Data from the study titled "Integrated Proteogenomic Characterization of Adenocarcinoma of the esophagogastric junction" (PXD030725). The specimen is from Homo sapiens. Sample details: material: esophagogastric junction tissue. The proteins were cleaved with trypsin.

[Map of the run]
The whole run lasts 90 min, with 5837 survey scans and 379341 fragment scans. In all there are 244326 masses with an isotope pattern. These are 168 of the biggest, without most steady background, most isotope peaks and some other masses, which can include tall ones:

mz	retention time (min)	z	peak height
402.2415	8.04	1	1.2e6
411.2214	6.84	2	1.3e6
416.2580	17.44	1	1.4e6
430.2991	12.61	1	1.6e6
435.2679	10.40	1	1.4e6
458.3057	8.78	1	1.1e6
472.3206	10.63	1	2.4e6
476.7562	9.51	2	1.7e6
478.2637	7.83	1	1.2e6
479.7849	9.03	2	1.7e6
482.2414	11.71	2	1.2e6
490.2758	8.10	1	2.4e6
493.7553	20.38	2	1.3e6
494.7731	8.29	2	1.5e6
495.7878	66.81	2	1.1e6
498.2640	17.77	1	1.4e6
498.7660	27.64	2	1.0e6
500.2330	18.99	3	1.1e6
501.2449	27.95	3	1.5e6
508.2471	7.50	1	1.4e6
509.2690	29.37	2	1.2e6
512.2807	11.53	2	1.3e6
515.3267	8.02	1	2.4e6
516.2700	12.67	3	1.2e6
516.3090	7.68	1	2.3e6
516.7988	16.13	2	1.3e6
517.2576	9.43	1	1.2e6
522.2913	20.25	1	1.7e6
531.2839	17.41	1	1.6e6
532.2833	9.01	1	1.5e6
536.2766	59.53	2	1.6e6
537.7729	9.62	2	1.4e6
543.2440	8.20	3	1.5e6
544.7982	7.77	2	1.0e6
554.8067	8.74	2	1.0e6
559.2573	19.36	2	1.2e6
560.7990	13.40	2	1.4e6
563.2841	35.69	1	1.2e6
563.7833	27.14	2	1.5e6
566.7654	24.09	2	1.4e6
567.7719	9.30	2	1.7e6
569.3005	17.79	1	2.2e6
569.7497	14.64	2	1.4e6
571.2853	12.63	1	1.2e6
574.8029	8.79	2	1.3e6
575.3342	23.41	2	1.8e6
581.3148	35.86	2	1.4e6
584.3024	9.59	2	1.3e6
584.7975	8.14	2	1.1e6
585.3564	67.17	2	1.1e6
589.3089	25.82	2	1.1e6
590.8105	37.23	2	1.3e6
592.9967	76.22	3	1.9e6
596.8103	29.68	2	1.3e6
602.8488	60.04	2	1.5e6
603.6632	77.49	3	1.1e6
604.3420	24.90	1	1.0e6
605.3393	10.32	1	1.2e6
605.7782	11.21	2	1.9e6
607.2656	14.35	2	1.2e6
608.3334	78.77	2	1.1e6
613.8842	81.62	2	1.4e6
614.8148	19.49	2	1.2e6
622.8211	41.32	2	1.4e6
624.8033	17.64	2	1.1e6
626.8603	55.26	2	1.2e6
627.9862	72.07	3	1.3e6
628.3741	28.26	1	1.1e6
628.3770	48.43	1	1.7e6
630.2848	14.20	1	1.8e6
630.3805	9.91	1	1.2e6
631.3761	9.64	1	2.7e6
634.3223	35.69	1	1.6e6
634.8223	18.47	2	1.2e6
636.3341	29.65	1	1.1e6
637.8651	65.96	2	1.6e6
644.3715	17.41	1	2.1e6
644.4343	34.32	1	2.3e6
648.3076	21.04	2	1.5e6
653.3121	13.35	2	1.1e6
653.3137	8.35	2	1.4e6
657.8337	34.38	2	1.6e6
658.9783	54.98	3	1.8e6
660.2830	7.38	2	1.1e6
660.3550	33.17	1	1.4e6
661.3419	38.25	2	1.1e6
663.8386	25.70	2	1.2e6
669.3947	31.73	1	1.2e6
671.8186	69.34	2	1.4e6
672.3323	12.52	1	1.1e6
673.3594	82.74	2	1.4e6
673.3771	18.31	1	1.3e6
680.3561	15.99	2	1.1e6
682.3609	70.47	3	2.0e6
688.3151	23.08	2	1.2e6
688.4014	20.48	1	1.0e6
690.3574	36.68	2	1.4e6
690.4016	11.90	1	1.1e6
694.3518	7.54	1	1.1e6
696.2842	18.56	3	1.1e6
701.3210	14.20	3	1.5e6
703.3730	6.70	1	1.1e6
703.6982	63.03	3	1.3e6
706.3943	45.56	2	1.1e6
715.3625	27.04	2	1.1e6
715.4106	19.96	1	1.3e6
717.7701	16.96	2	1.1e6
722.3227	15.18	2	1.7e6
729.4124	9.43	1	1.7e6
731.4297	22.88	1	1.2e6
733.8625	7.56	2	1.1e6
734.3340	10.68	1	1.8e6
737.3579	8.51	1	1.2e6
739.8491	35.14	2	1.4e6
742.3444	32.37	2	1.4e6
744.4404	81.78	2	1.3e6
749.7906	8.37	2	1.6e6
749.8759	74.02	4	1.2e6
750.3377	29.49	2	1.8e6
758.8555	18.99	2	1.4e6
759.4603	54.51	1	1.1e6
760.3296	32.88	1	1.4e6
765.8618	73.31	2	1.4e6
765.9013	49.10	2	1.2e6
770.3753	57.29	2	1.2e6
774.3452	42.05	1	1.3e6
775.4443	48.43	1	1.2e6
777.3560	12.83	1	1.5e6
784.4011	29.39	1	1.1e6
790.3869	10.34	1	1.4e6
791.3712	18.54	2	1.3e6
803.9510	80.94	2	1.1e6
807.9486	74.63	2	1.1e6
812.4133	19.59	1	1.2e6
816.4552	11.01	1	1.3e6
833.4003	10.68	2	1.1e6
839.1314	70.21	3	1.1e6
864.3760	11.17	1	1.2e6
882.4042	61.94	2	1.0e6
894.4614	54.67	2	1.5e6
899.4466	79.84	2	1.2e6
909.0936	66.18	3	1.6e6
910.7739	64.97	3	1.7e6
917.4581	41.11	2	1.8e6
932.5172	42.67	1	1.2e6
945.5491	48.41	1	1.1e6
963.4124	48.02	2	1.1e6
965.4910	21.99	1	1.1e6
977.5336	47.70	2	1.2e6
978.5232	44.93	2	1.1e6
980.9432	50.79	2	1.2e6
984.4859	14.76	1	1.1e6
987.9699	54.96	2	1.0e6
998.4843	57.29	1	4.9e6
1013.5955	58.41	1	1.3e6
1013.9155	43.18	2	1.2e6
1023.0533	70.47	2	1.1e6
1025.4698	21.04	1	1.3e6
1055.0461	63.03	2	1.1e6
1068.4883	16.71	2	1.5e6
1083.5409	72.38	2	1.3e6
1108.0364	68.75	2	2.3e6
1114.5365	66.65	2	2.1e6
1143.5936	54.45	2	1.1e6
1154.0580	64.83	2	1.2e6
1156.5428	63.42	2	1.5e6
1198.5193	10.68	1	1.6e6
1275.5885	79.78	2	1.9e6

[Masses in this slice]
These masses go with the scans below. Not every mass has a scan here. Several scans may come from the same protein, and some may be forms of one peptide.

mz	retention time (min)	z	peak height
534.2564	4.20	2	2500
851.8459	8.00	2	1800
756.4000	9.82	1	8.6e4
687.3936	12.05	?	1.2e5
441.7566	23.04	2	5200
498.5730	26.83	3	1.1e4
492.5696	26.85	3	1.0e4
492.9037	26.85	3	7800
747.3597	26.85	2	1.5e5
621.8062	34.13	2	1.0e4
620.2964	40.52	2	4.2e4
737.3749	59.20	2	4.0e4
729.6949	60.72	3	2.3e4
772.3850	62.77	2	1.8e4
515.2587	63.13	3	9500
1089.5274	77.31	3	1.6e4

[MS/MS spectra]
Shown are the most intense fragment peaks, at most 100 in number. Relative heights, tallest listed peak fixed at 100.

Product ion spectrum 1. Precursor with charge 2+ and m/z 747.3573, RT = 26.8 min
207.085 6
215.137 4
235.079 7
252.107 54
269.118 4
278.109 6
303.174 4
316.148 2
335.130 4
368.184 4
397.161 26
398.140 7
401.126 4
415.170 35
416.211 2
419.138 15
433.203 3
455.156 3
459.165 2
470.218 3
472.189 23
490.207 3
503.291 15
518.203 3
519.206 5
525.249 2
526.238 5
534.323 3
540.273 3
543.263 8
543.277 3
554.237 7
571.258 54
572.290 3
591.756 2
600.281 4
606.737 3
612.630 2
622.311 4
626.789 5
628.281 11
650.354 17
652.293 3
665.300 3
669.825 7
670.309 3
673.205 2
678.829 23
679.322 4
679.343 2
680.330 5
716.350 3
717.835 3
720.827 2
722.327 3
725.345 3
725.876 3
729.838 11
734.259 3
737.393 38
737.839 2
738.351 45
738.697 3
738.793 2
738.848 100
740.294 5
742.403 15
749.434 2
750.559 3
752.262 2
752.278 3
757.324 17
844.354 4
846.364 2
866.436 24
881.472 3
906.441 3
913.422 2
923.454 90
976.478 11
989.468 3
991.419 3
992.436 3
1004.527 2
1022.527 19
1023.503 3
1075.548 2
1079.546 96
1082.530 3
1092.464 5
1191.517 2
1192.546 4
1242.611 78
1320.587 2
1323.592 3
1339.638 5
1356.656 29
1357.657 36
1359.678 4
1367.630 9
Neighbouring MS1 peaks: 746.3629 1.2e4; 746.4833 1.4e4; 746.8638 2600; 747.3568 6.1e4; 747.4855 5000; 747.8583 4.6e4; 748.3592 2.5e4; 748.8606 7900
Proposed peptide: HNYGVGESFTVQR (secure)
What each peak is:
m/z 738.848: p-NH3++
m/z 1079.546: y10
m/z 923.454: y8
m/z 1242.611: y11
m/z 252.107: b2
m/z 571.258: b5
m/z 738.351: p-H2O++
m/z 737.393: y6
m/z 1357.657: y12 M+1
m/z 415.170: b3
m/z 1356.656: y12
m/z 397.161: b3-H2O
m/z 866.436: y7
m/z 472.189: b4
m/z 678.829: y12++
m/z 1022.527: y9
m/z 757.324: b7
m/z 650.354: y5
m/z 503.291: y4
m/z 628.281: b6
m/z 543.263: a5
m/z 235.079: b2-NH3
m/z 669.825: y12-H2O++
m/z 554.237: b5-NH3
m/z 398.140: b3-NH3
m/z 1092.464: b10
m/z 1339.638: y12-NH3
m/z 740.294: b7-NH3
m/z 303.174: y2
m/z 844.354: b8
m/z 906.441: y8-NH3
m/z 991.419: b9
m/z 540.273: y10++
m/z 670.309: y12-NH3++
m/z 1004.527: y9-H2O

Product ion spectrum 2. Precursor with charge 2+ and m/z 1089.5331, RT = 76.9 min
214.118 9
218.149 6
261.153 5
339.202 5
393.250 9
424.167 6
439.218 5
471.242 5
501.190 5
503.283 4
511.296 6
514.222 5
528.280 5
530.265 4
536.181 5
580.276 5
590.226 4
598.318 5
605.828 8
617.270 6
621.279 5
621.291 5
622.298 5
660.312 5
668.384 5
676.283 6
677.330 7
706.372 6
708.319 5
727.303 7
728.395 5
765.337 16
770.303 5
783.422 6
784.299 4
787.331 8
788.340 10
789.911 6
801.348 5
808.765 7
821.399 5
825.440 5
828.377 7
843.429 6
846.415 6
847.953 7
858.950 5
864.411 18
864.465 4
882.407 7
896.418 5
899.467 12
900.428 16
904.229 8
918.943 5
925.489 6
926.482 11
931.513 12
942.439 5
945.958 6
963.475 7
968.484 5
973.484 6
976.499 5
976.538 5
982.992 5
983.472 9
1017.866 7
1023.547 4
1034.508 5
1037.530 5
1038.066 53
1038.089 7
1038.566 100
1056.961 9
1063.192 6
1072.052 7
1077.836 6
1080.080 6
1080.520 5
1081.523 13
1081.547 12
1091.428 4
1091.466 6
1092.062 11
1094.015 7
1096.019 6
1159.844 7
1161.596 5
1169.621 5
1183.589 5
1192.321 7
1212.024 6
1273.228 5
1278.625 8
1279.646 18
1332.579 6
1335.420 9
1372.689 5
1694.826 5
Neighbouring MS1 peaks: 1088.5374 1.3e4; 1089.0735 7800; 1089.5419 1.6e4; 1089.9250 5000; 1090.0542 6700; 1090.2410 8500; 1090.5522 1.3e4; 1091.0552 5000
Proposed peptide: VNAAMN[+0.9840]GQLPFAVVGSMDEVK (probable)
What each peak is:
m/z 864.411: y8
m/z 765.337: y7
m/z 900.428: b9
m/z 214.118: b2
m/z 787.331: b8
m/z 1278.625: y12
m/z 963.475: y9
m/z 882.407: b9-H2O
m/z 846.415: y16++
m/z 770.303: b8-NH3
m/z 708.319: y6
m/z 982.992: y19++
m/z 1080.520: p-H2O++
m/z 1034.508: y10
m/z 621.291: y5

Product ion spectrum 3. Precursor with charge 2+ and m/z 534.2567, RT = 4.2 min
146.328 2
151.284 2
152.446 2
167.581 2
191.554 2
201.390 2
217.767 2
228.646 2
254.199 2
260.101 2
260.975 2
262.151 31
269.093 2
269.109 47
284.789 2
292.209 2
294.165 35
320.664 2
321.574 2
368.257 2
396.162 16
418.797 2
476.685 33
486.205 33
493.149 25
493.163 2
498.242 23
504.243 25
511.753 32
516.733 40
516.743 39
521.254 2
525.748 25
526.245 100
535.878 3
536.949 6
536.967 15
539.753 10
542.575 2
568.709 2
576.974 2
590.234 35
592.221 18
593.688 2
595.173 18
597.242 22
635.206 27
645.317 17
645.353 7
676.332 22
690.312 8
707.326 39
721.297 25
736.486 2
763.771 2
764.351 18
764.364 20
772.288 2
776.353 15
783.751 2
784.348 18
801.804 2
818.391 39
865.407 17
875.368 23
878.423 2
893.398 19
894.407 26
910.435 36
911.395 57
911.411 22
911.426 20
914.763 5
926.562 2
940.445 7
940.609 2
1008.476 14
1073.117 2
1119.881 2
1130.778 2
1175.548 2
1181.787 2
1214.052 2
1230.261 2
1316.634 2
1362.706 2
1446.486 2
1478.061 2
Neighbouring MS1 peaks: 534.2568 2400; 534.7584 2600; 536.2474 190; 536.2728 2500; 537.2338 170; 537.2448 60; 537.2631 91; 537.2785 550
Proposed peptide: RHEFHGER (secure)
What each peak is:
m/z 707.326: b5
m/z 294.165: b2
m/z 525.748: p-NH3++
m/z 498.242: y4
m/z 911.411: y7
m/z 764.364: b6
m/z 893.398: b7
m/z 865.407: a7
m/z 645.317: y5
m/z 690.312: b5-NH3

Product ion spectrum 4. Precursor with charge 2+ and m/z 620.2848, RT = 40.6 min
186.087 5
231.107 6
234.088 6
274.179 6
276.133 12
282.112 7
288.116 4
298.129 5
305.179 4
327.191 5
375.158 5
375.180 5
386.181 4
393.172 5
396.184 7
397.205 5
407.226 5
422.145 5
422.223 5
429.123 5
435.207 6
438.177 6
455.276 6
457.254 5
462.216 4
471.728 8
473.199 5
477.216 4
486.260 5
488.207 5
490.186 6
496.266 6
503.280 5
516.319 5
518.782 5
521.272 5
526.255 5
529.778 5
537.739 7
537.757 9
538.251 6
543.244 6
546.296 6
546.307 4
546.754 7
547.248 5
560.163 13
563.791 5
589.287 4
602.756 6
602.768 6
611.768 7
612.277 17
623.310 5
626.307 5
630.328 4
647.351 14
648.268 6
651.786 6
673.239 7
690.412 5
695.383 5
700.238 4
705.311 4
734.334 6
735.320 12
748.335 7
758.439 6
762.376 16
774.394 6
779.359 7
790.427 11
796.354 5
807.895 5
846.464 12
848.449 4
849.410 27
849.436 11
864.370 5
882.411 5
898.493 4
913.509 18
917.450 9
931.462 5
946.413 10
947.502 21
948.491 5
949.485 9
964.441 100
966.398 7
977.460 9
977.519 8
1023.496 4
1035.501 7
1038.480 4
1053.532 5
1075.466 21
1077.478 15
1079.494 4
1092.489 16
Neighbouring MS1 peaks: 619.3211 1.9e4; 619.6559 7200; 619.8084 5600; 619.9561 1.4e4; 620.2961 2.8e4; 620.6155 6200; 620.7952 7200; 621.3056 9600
Proposed peptide: FQDSDMLEVR (secure)
What each peak is:
m/z 964.441: y8
m/z 849.410: y7
m/z 1075.466: y9-NH3
m/z 762.376: y6
m/z 1092.489: y9
m/z 647.351: y5
m/z 276.133: b2
m/z 946.413: y8-H2O
m/z 966.398: b8
m/z 611.768: p-NH3++
m/z 537.739: y9-H2O++
m/z 546.754: y9++
m/z 516.319: y4
m/z 630.328: y5-NH3

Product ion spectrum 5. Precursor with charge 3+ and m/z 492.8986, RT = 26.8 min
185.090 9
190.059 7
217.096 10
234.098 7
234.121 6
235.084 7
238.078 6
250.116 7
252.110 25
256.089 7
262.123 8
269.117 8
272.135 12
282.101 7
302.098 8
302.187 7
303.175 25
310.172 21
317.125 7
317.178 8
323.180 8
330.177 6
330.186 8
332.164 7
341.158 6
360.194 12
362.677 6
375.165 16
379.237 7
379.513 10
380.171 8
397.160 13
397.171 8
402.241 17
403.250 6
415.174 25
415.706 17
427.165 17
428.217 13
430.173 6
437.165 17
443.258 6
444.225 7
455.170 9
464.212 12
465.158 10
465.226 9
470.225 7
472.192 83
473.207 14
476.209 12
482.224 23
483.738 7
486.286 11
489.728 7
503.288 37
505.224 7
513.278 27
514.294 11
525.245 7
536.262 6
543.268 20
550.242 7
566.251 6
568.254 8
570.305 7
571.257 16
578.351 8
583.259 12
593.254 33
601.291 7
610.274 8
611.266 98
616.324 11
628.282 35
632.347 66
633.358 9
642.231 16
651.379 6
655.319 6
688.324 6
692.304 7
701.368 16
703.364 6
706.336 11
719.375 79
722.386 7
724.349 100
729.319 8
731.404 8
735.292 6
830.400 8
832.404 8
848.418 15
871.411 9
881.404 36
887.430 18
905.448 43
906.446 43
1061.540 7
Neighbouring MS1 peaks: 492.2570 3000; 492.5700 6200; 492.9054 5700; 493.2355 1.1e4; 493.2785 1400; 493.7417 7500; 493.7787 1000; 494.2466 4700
Proposed peptide: unknown

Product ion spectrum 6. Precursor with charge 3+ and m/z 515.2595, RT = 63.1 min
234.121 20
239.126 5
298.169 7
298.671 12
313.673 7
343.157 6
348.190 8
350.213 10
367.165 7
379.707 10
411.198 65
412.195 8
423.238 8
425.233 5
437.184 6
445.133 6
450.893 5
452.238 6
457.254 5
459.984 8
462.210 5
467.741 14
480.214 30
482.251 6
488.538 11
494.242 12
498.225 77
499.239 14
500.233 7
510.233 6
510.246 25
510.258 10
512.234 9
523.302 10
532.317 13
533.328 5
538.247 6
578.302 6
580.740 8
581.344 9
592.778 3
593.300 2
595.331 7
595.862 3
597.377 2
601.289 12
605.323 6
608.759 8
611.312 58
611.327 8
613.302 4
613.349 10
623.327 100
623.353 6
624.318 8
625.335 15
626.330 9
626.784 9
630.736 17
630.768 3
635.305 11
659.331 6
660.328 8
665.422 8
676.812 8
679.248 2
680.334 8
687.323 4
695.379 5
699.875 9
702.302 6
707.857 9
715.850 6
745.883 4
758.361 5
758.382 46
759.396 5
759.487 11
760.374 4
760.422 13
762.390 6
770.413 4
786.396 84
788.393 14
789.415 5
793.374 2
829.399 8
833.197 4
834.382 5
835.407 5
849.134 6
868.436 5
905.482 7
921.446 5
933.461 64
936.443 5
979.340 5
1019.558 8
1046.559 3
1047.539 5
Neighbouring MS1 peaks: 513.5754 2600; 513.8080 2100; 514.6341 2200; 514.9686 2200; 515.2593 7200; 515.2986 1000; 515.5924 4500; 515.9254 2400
Proposed peptide: IHVC[+57.0215]LYFISPTGH (secure)
What each peak is:
m/z 623.327: b5
m/z 786.396: b6
m/z 498.225: y5
m/z 411.198: y4
m/z 933.461: b7
m/z 611.312: y6
m/z 758.382: y7
m/z 480.214: y5-H2O
m/z 510.246: b4
m/z 350.213: b3
m/z 348.190: int(FIS)
m/z 437.184: int(C[+57.0215]LY)
m/z 482.251: a4
m/z 605.323: b5-H2O
m/z 715.850: y12++
m/z 921.446: y8
m/z 1046.559: b8
m/z 593.300: y6-H2O

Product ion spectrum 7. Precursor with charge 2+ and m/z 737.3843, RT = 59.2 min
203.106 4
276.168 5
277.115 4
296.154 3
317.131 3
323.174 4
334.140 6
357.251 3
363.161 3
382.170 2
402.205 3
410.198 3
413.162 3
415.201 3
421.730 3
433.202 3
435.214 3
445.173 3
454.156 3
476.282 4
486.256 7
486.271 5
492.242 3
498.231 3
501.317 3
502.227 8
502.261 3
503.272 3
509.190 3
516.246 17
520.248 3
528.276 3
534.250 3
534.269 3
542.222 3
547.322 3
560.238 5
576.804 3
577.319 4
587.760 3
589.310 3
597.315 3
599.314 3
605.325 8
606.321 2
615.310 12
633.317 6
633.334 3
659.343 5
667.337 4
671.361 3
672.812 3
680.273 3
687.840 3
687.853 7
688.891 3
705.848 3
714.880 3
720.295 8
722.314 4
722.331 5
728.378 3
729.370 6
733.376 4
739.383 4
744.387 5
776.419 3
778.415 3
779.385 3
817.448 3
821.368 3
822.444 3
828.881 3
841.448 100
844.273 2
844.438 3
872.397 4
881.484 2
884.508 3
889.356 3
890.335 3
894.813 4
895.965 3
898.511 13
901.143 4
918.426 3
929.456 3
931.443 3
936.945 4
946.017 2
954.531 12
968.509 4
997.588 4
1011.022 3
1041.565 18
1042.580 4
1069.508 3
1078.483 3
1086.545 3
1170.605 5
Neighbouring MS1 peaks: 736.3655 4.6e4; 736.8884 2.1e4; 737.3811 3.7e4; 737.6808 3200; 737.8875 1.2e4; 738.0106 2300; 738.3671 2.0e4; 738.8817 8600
Proposed peptide: VGFESLPDQLVNR (secure)
What each peak is:
m/z 841.448: y7
m/z 1041.565: y9
m/z 954.531: y8
m/z 615.310: b6-H2O
m/z 502.227: b5-H2O
m/z 605.325: a6
m/z 687.853: y12++
m/z 334.140: int(GFE)
m/z 633.317: b6
m/z 1170.605: y10
m/z 659.343: y11++
m/z 276.168: a3
m/z 744.387: y6
m/z 667.337: int(PDQLVN)
m/z 277.115: int(FE)
m/z 520.248: b5
m/z 1086.545: b10
m/z 415.201: b4-H2O
m/z 433.202: b4
m/z 728.378: p-H2O++
m/z 1069.508: b10-NH3
m/z 492.242: a5
m/z 576.804: y10-H2O++
m/z 501.317: y4

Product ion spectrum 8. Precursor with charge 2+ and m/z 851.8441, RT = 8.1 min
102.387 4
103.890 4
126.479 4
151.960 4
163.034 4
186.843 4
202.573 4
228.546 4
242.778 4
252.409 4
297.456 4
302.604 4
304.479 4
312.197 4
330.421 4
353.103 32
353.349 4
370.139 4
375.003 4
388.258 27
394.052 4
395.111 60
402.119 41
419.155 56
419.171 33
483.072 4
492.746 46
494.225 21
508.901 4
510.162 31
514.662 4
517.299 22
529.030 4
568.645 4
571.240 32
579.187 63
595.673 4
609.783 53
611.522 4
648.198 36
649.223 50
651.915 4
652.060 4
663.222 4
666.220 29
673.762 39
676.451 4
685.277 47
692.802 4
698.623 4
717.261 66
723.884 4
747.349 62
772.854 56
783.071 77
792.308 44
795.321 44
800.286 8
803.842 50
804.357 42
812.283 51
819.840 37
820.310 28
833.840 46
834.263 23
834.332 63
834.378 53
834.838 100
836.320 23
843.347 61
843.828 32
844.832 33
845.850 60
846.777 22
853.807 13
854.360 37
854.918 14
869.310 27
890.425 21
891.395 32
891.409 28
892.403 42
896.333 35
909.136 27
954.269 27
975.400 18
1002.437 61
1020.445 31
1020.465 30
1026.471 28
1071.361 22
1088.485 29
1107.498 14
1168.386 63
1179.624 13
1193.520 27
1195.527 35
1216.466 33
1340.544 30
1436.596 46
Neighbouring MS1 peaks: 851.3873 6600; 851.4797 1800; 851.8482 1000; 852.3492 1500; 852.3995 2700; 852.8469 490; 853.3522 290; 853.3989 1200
Proposed peptide: TTC[+57.0215]M[+15.9949]SSQGSDDEQIK (secure)
What each peak is:
m/z 1168.386: b11-H2O
m/z 579.187: b5-H2O
m/z 747.349: y6
m/z 843.347: p-NH3++
m/z 1002.437: y9-NH3
m/z 834.378: y7
m/z 812.283: b7
m/z 792.308: y14-H2O++
m/z 819.840: p-CH4SO++
m/z 510.162: b4
m/z 1340.544: y12
m/z 666.220: b6-H2O
m/z 1088.485: y10-H2O
m/z 891.409: y8
m/z 388.258: y3
m/z 869.310: b8
m/z 1193.520: y11
m/z 517.299: y4
m/z 1071.361: b10

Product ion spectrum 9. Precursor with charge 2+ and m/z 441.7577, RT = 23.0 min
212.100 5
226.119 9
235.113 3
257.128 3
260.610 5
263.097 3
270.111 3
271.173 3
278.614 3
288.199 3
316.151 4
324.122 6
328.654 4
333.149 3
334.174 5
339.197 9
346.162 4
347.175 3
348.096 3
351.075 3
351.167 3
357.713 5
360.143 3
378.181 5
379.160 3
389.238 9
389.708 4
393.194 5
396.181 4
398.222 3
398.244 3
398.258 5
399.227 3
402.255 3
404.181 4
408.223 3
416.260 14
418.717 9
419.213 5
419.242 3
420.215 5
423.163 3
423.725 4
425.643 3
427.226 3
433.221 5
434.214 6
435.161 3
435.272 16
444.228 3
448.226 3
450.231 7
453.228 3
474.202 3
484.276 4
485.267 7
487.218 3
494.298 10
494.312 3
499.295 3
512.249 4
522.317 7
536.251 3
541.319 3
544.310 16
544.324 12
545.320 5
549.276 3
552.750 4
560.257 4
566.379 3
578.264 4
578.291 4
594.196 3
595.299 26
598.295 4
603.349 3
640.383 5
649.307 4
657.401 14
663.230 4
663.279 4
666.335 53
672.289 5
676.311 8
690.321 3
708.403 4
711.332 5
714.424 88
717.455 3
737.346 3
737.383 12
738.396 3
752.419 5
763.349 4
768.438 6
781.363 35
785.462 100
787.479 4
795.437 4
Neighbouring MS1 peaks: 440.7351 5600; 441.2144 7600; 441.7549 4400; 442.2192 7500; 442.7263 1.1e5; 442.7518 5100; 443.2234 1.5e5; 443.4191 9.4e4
Proposed peptide: PAGLQGALR (secure)
What each peak is:
m/z 785.462: y8
m/z 714.424: y7
m/z 657.401: y6
m/z 416.260: y4
m/z 544.324: y5
m/z 226.119: b3
m/z 339.197: b4
m/z 450.231: b5-NH3
m/z 768.438: y8-NH3
m/z 640.383: y6-NH3
m/z 357.713: y7++
m/z 578.291: b7-NH3
m/z 708.403: b8
m/z 271.173: y2-NH3
m/z 288.199: y2

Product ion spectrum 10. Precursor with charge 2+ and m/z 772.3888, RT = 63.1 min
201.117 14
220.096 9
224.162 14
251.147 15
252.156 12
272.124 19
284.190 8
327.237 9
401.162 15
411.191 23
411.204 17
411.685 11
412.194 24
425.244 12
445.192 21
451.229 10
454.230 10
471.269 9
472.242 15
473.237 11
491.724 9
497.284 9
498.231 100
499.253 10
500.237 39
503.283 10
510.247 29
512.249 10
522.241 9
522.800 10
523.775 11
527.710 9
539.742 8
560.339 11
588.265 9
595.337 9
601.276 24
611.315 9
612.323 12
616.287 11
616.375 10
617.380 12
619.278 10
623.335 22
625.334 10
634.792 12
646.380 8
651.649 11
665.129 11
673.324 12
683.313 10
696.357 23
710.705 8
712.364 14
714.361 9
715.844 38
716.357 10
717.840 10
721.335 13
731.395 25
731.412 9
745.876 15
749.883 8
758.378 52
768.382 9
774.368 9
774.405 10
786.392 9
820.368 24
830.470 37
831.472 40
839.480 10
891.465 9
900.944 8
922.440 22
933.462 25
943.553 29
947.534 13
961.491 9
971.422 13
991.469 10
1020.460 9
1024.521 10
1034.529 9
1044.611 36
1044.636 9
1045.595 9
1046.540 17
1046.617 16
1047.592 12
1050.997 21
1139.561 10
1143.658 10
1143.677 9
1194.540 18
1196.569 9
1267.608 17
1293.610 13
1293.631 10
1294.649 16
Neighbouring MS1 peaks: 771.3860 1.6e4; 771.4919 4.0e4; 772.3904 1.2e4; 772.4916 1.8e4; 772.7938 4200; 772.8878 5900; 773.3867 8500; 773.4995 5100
The same neutral mass as scan 6, at another charge and at about the same time. Shared peaks include scan 6's b6, b7, b8, y4, y5, y6, y7 and y12++.
Proposed peptide: IHVC[+57.0215]LYFISPTGH (secure)
What each peak is:
m/z 498.231: y5
m/z 758.378: y7
m/z 715.844: y12++
m/z 510.247: b4
m/z 933.462: b7
m/z 623.335: b5
m/z 1194.540: y10
m/z 411.204: y4
m/z 1046.540: b8
m/z 251.147: b2
m/z 523.775: b8++
m/z 1293.631: y11
m/z 768.382: b6-H2O
m/z 595.337: a5
m/z 786.392: b6
m/z 1034.529: y9
m/z 611.315: y6

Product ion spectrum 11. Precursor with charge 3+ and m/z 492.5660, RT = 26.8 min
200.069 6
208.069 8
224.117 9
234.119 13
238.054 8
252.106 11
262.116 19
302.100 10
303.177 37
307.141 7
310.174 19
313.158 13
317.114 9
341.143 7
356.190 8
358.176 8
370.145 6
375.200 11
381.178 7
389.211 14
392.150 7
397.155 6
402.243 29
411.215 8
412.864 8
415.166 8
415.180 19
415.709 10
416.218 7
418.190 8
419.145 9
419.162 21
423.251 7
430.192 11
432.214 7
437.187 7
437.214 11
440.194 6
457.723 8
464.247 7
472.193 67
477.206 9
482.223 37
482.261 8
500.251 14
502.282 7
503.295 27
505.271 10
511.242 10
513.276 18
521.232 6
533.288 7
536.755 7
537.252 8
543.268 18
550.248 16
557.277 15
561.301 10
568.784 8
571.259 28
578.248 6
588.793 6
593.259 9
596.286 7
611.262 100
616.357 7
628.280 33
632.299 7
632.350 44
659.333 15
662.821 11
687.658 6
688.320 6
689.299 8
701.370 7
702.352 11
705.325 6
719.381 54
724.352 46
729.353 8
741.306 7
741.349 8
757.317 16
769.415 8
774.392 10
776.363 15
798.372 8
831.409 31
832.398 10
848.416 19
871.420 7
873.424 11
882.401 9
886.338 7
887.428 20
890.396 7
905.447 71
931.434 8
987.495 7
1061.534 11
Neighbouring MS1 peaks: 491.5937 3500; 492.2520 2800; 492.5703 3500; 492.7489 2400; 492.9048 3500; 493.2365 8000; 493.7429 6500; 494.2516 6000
Proposed peptide: HNYGVGESFT[-18.0106]VQR (uncertain); HNYGVGES[-18.0106]FTVQR (outside chance)
Positional isomers that this scan does not fully resolve.
What each peak is for the first candidate:
m/z 611.262: b6-NH3
m/z 905.447: y8
m/z 472.193: b4
m/z 719.381: y6
m/z 632.350: y5
m/z 303.177: y2
m/z 628.280: b6
m/z 831.409: y7-NH3
m/z 402.243: y3
m/z 571.259: b5
m/z 887.428: y8-H2O
m/z 848.416: y7
m/z 543.268: a5
m/z 757.317: b7
m/z 702.352: y6-NH3
m/z 252.106: b2
m/z 1061.534: y10
m/z 415.709: y7-H2O++
m/z 224.117: a2
m/z 415.166: b3
m/z 987.495: y9-NH3
m/z 701.370: y6-H2O
m/z 397.155: b3-H2O

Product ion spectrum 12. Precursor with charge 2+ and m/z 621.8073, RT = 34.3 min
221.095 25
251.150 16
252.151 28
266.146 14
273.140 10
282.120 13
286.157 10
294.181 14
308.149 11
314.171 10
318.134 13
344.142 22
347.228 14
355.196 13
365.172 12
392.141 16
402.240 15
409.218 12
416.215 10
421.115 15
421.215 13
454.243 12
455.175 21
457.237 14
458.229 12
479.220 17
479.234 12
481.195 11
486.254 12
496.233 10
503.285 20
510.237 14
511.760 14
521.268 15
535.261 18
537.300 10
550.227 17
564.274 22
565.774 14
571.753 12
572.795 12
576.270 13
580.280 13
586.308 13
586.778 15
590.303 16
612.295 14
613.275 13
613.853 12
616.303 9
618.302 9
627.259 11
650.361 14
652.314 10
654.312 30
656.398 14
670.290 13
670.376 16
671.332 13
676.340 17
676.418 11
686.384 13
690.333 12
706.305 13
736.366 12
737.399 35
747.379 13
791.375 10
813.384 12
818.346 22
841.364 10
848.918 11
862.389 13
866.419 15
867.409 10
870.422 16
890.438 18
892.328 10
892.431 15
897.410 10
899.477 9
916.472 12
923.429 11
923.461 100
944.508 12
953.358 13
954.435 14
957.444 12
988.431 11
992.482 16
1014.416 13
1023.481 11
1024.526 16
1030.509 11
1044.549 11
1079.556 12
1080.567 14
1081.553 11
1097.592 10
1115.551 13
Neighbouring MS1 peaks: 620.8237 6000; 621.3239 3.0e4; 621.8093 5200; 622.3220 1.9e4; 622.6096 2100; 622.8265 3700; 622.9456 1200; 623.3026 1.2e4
Compared with scan 1, the neutral mass is about 251.10 Da lighter. Shared peaks include scan 1's y4, y5, y6, y7, y8 and y10. Shifted by that mass: that scan's b4 to 221.095 (b2 here), b10 to 841.364 (b8 here).
Proposed peptide: YGVGESFTVQR (secure)
What each peak is:
m/z 923.461: y8
m/z 737.399: y6
m/z 221.095: b2
m/z 503.285: y4
m/z 402.240: y3
m/z 866.419: y7
m/z 1080.567: y10 M+1
m/z 511.760: y9++
m/z 650.361: y5
m/z 1079.556: y10
m/z 841.364: b8
m/z 286.157: y2-NH3

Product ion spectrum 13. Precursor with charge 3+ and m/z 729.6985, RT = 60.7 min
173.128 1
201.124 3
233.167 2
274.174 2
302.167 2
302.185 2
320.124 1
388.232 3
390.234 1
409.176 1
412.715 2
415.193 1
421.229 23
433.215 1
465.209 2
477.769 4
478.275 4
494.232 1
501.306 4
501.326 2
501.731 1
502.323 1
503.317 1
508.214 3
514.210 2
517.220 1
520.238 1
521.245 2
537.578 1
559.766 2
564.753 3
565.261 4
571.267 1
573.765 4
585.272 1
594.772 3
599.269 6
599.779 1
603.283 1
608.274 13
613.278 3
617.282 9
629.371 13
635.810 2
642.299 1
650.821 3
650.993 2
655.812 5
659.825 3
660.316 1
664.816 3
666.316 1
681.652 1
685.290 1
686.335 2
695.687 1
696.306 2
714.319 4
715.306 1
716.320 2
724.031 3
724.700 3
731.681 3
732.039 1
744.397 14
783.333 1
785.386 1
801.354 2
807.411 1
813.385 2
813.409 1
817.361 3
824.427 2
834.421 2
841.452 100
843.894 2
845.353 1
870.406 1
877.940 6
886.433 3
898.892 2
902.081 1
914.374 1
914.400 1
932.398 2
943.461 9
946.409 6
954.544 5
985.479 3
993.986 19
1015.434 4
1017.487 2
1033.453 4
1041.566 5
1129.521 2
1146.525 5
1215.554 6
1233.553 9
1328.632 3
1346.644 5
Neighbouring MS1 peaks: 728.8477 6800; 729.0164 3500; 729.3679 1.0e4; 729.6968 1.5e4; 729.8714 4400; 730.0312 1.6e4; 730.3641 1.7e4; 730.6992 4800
Against scan 7, the neutral mass is about 713.32 Da heavier. The peaks in common include scan 7's y4, y6, y7, y8 and y9. Shifted by that mass: scan 7's b4 to 1146.525 (b11 here), b5 to 1233.553 (b12 here), b6 to 1346.644 (b13 here).
Proposed peptide: SLTMSGHVGFESLPDQLVNR (secure)
What each peak is:
m/z 841.452: y7
m/z 421.229: y7++
m/z 993.986: y18++
m/z 744.397: y6
m/z 608.274: b12-H2O++
m/z 629.371: y5
m/z 943.461: y17++
m/z 1233.553: b12
m/z 617.282: b12++
m/z 877.940: y16++
m/z 1215.554: b12-H2O
m/z 1346.644: b13
m/z 954.544: y8
m/z 1041.566: y9
m/z 1146.525: b11
m/z 714.319: b7
m/z 478.275: y8++ M+1
m/z 501.306: y4
m/z 477.769: y8++
m/z 573.765: b11++
m/z 664.816: b13-H2O++
m/z 650.821: y11-NH3++
m/z 201.124: b2
m/z 388.232: y3
m/z 1328.632: b13-H2O
m/z 564.753: b11-H2O++
m/z 985.479: y18-NH3++
m/z 724.031: p-NH3+++
m/z 1017.487: b10
m/z 834.421: y15++
m/z 813.385: b8
m/z 824.427: y7-NH3
m/z 412.715: y7-NH3++
m/z 696.306: b7-H2O
m/z 274.174: a3
m/z 302.167: b3
m/z 843.894: b16++
m/z 870.406: b9
m/z 520.238: b5
m/z 320.124: int(TMS)
m/z 433.215: b4
m/z 173.128: a2
m/z 415.193: b4-H2O

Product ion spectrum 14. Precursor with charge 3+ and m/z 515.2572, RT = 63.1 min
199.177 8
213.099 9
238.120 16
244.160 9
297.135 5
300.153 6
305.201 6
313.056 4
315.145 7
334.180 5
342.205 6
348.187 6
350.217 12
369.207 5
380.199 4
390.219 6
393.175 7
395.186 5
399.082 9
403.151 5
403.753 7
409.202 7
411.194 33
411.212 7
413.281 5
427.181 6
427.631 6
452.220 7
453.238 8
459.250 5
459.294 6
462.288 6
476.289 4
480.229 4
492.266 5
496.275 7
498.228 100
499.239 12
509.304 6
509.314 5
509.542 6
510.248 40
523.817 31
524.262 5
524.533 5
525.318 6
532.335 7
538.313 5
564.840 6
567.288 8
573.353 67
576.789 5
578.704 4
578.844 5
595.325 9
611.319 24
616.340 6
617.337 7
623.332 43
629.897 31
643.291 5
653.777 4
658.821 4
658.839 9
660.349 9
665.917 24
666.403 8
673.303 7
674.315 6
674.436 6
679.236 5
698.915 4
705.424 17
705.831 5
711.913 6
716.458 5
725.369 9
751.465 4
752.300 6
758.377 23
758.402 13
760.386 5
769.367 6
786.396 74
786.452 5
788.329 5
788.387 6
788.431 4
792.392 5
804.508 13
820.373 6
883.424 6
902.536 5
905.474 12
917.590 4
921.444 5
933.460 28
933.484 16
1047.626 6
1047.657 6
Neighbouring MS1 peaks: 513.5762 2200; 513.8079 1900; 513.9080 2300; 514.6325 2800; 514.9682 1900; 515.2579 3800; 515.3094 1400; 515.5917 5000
The same precursor as scan 6 and at about the same time. Recurring here: that scan's b5, b6, b7, y4, y5, y6, y7 and y8.
Proposed peptide: IHVC[+57.0215]LYFISPTGH (secure)
What each peak is:
m/z 498.228: y5
m/z 786.396: b6
m/z 623.332: b5
m/z 510.248: b4
m/z 411.194: y4
m/z 933.460: b7
m/z 611.319: y6
m/z 758.377: y7
m/z 758.402: a6
m/z 350.217: b3
m/z 213.099: y2
m/z 567.288: b9++
m/z 452.220: y8-H2O++
m/z 921.444: y8

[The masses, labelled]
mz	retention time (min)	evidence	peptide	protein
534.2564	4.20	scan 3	RHEFHGER	SEPTIN10
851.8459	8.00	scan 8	TTC[+57.0215]M[+15.9949]SSQGSDDEQIK	SEPTIN10
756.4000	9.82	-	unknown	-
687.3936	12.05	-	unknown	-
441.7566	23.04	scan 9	PAGLQGALR	DHODH
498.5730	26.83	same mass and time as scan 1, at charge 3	HNYGVGESFTVQR	HLA-DRB5 (or a close relative)
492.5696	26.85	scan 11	HNYGVGESFT[-18.0106]VQR (only a guess)	HLA-DRB5 (or a close relative), if the peptide is right
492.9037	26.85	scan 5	unknown	-
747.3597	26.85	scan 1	HNYGVGESFTVQR	HLA-DRB5 (or a close relative)
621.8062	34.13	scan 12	YGVGESFTVQR	HLA-DRB5 (or a close relative)
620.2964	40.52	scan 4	FQDSDMLEVR	DHODH
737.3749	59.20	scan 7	VGFESLPDQLVNR	SEPTIN10
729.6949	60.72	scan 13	SLTMSGHVGFESLPDQLVNR	SEPTIN10
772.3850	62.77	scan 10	IHVC[+57.0215]LYFISPTGH	SEPTIN10
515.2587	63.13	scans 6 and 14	IHVC[+57.0215]LYFISPTGH	SEPTIN10
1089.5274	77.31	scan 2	VNAAMN[+0.9840]GQLPFAVVGSMDEVK	SEPTIN10

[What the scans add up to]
- Scans 1 and 12: 2 peptides of HLA class II histocompatibility antigen, DR beta 5 chain (HLA-DRB5, Q30154). These scans cover residues 110-122 of its 266 residues. Each could also come from a close relative. Scan 11 may belong here too.
- Scans 2, 3, 6, 7, 8, 10, 13 and 14: 6 peptides of Septin-10 (SEPTIN10, Q9P0V9). These scans cover residues 20-34, 40-59, 172-184, 249-269 and 352-359 of its 454 residues.
- Scans 4 and 9: 2 peptides of Dihydroorotate dehydrogenase (quinone), mitochondrial (DHODH, Q02127). These scans cover residues 72-81 and 289-297 of its 395 residues.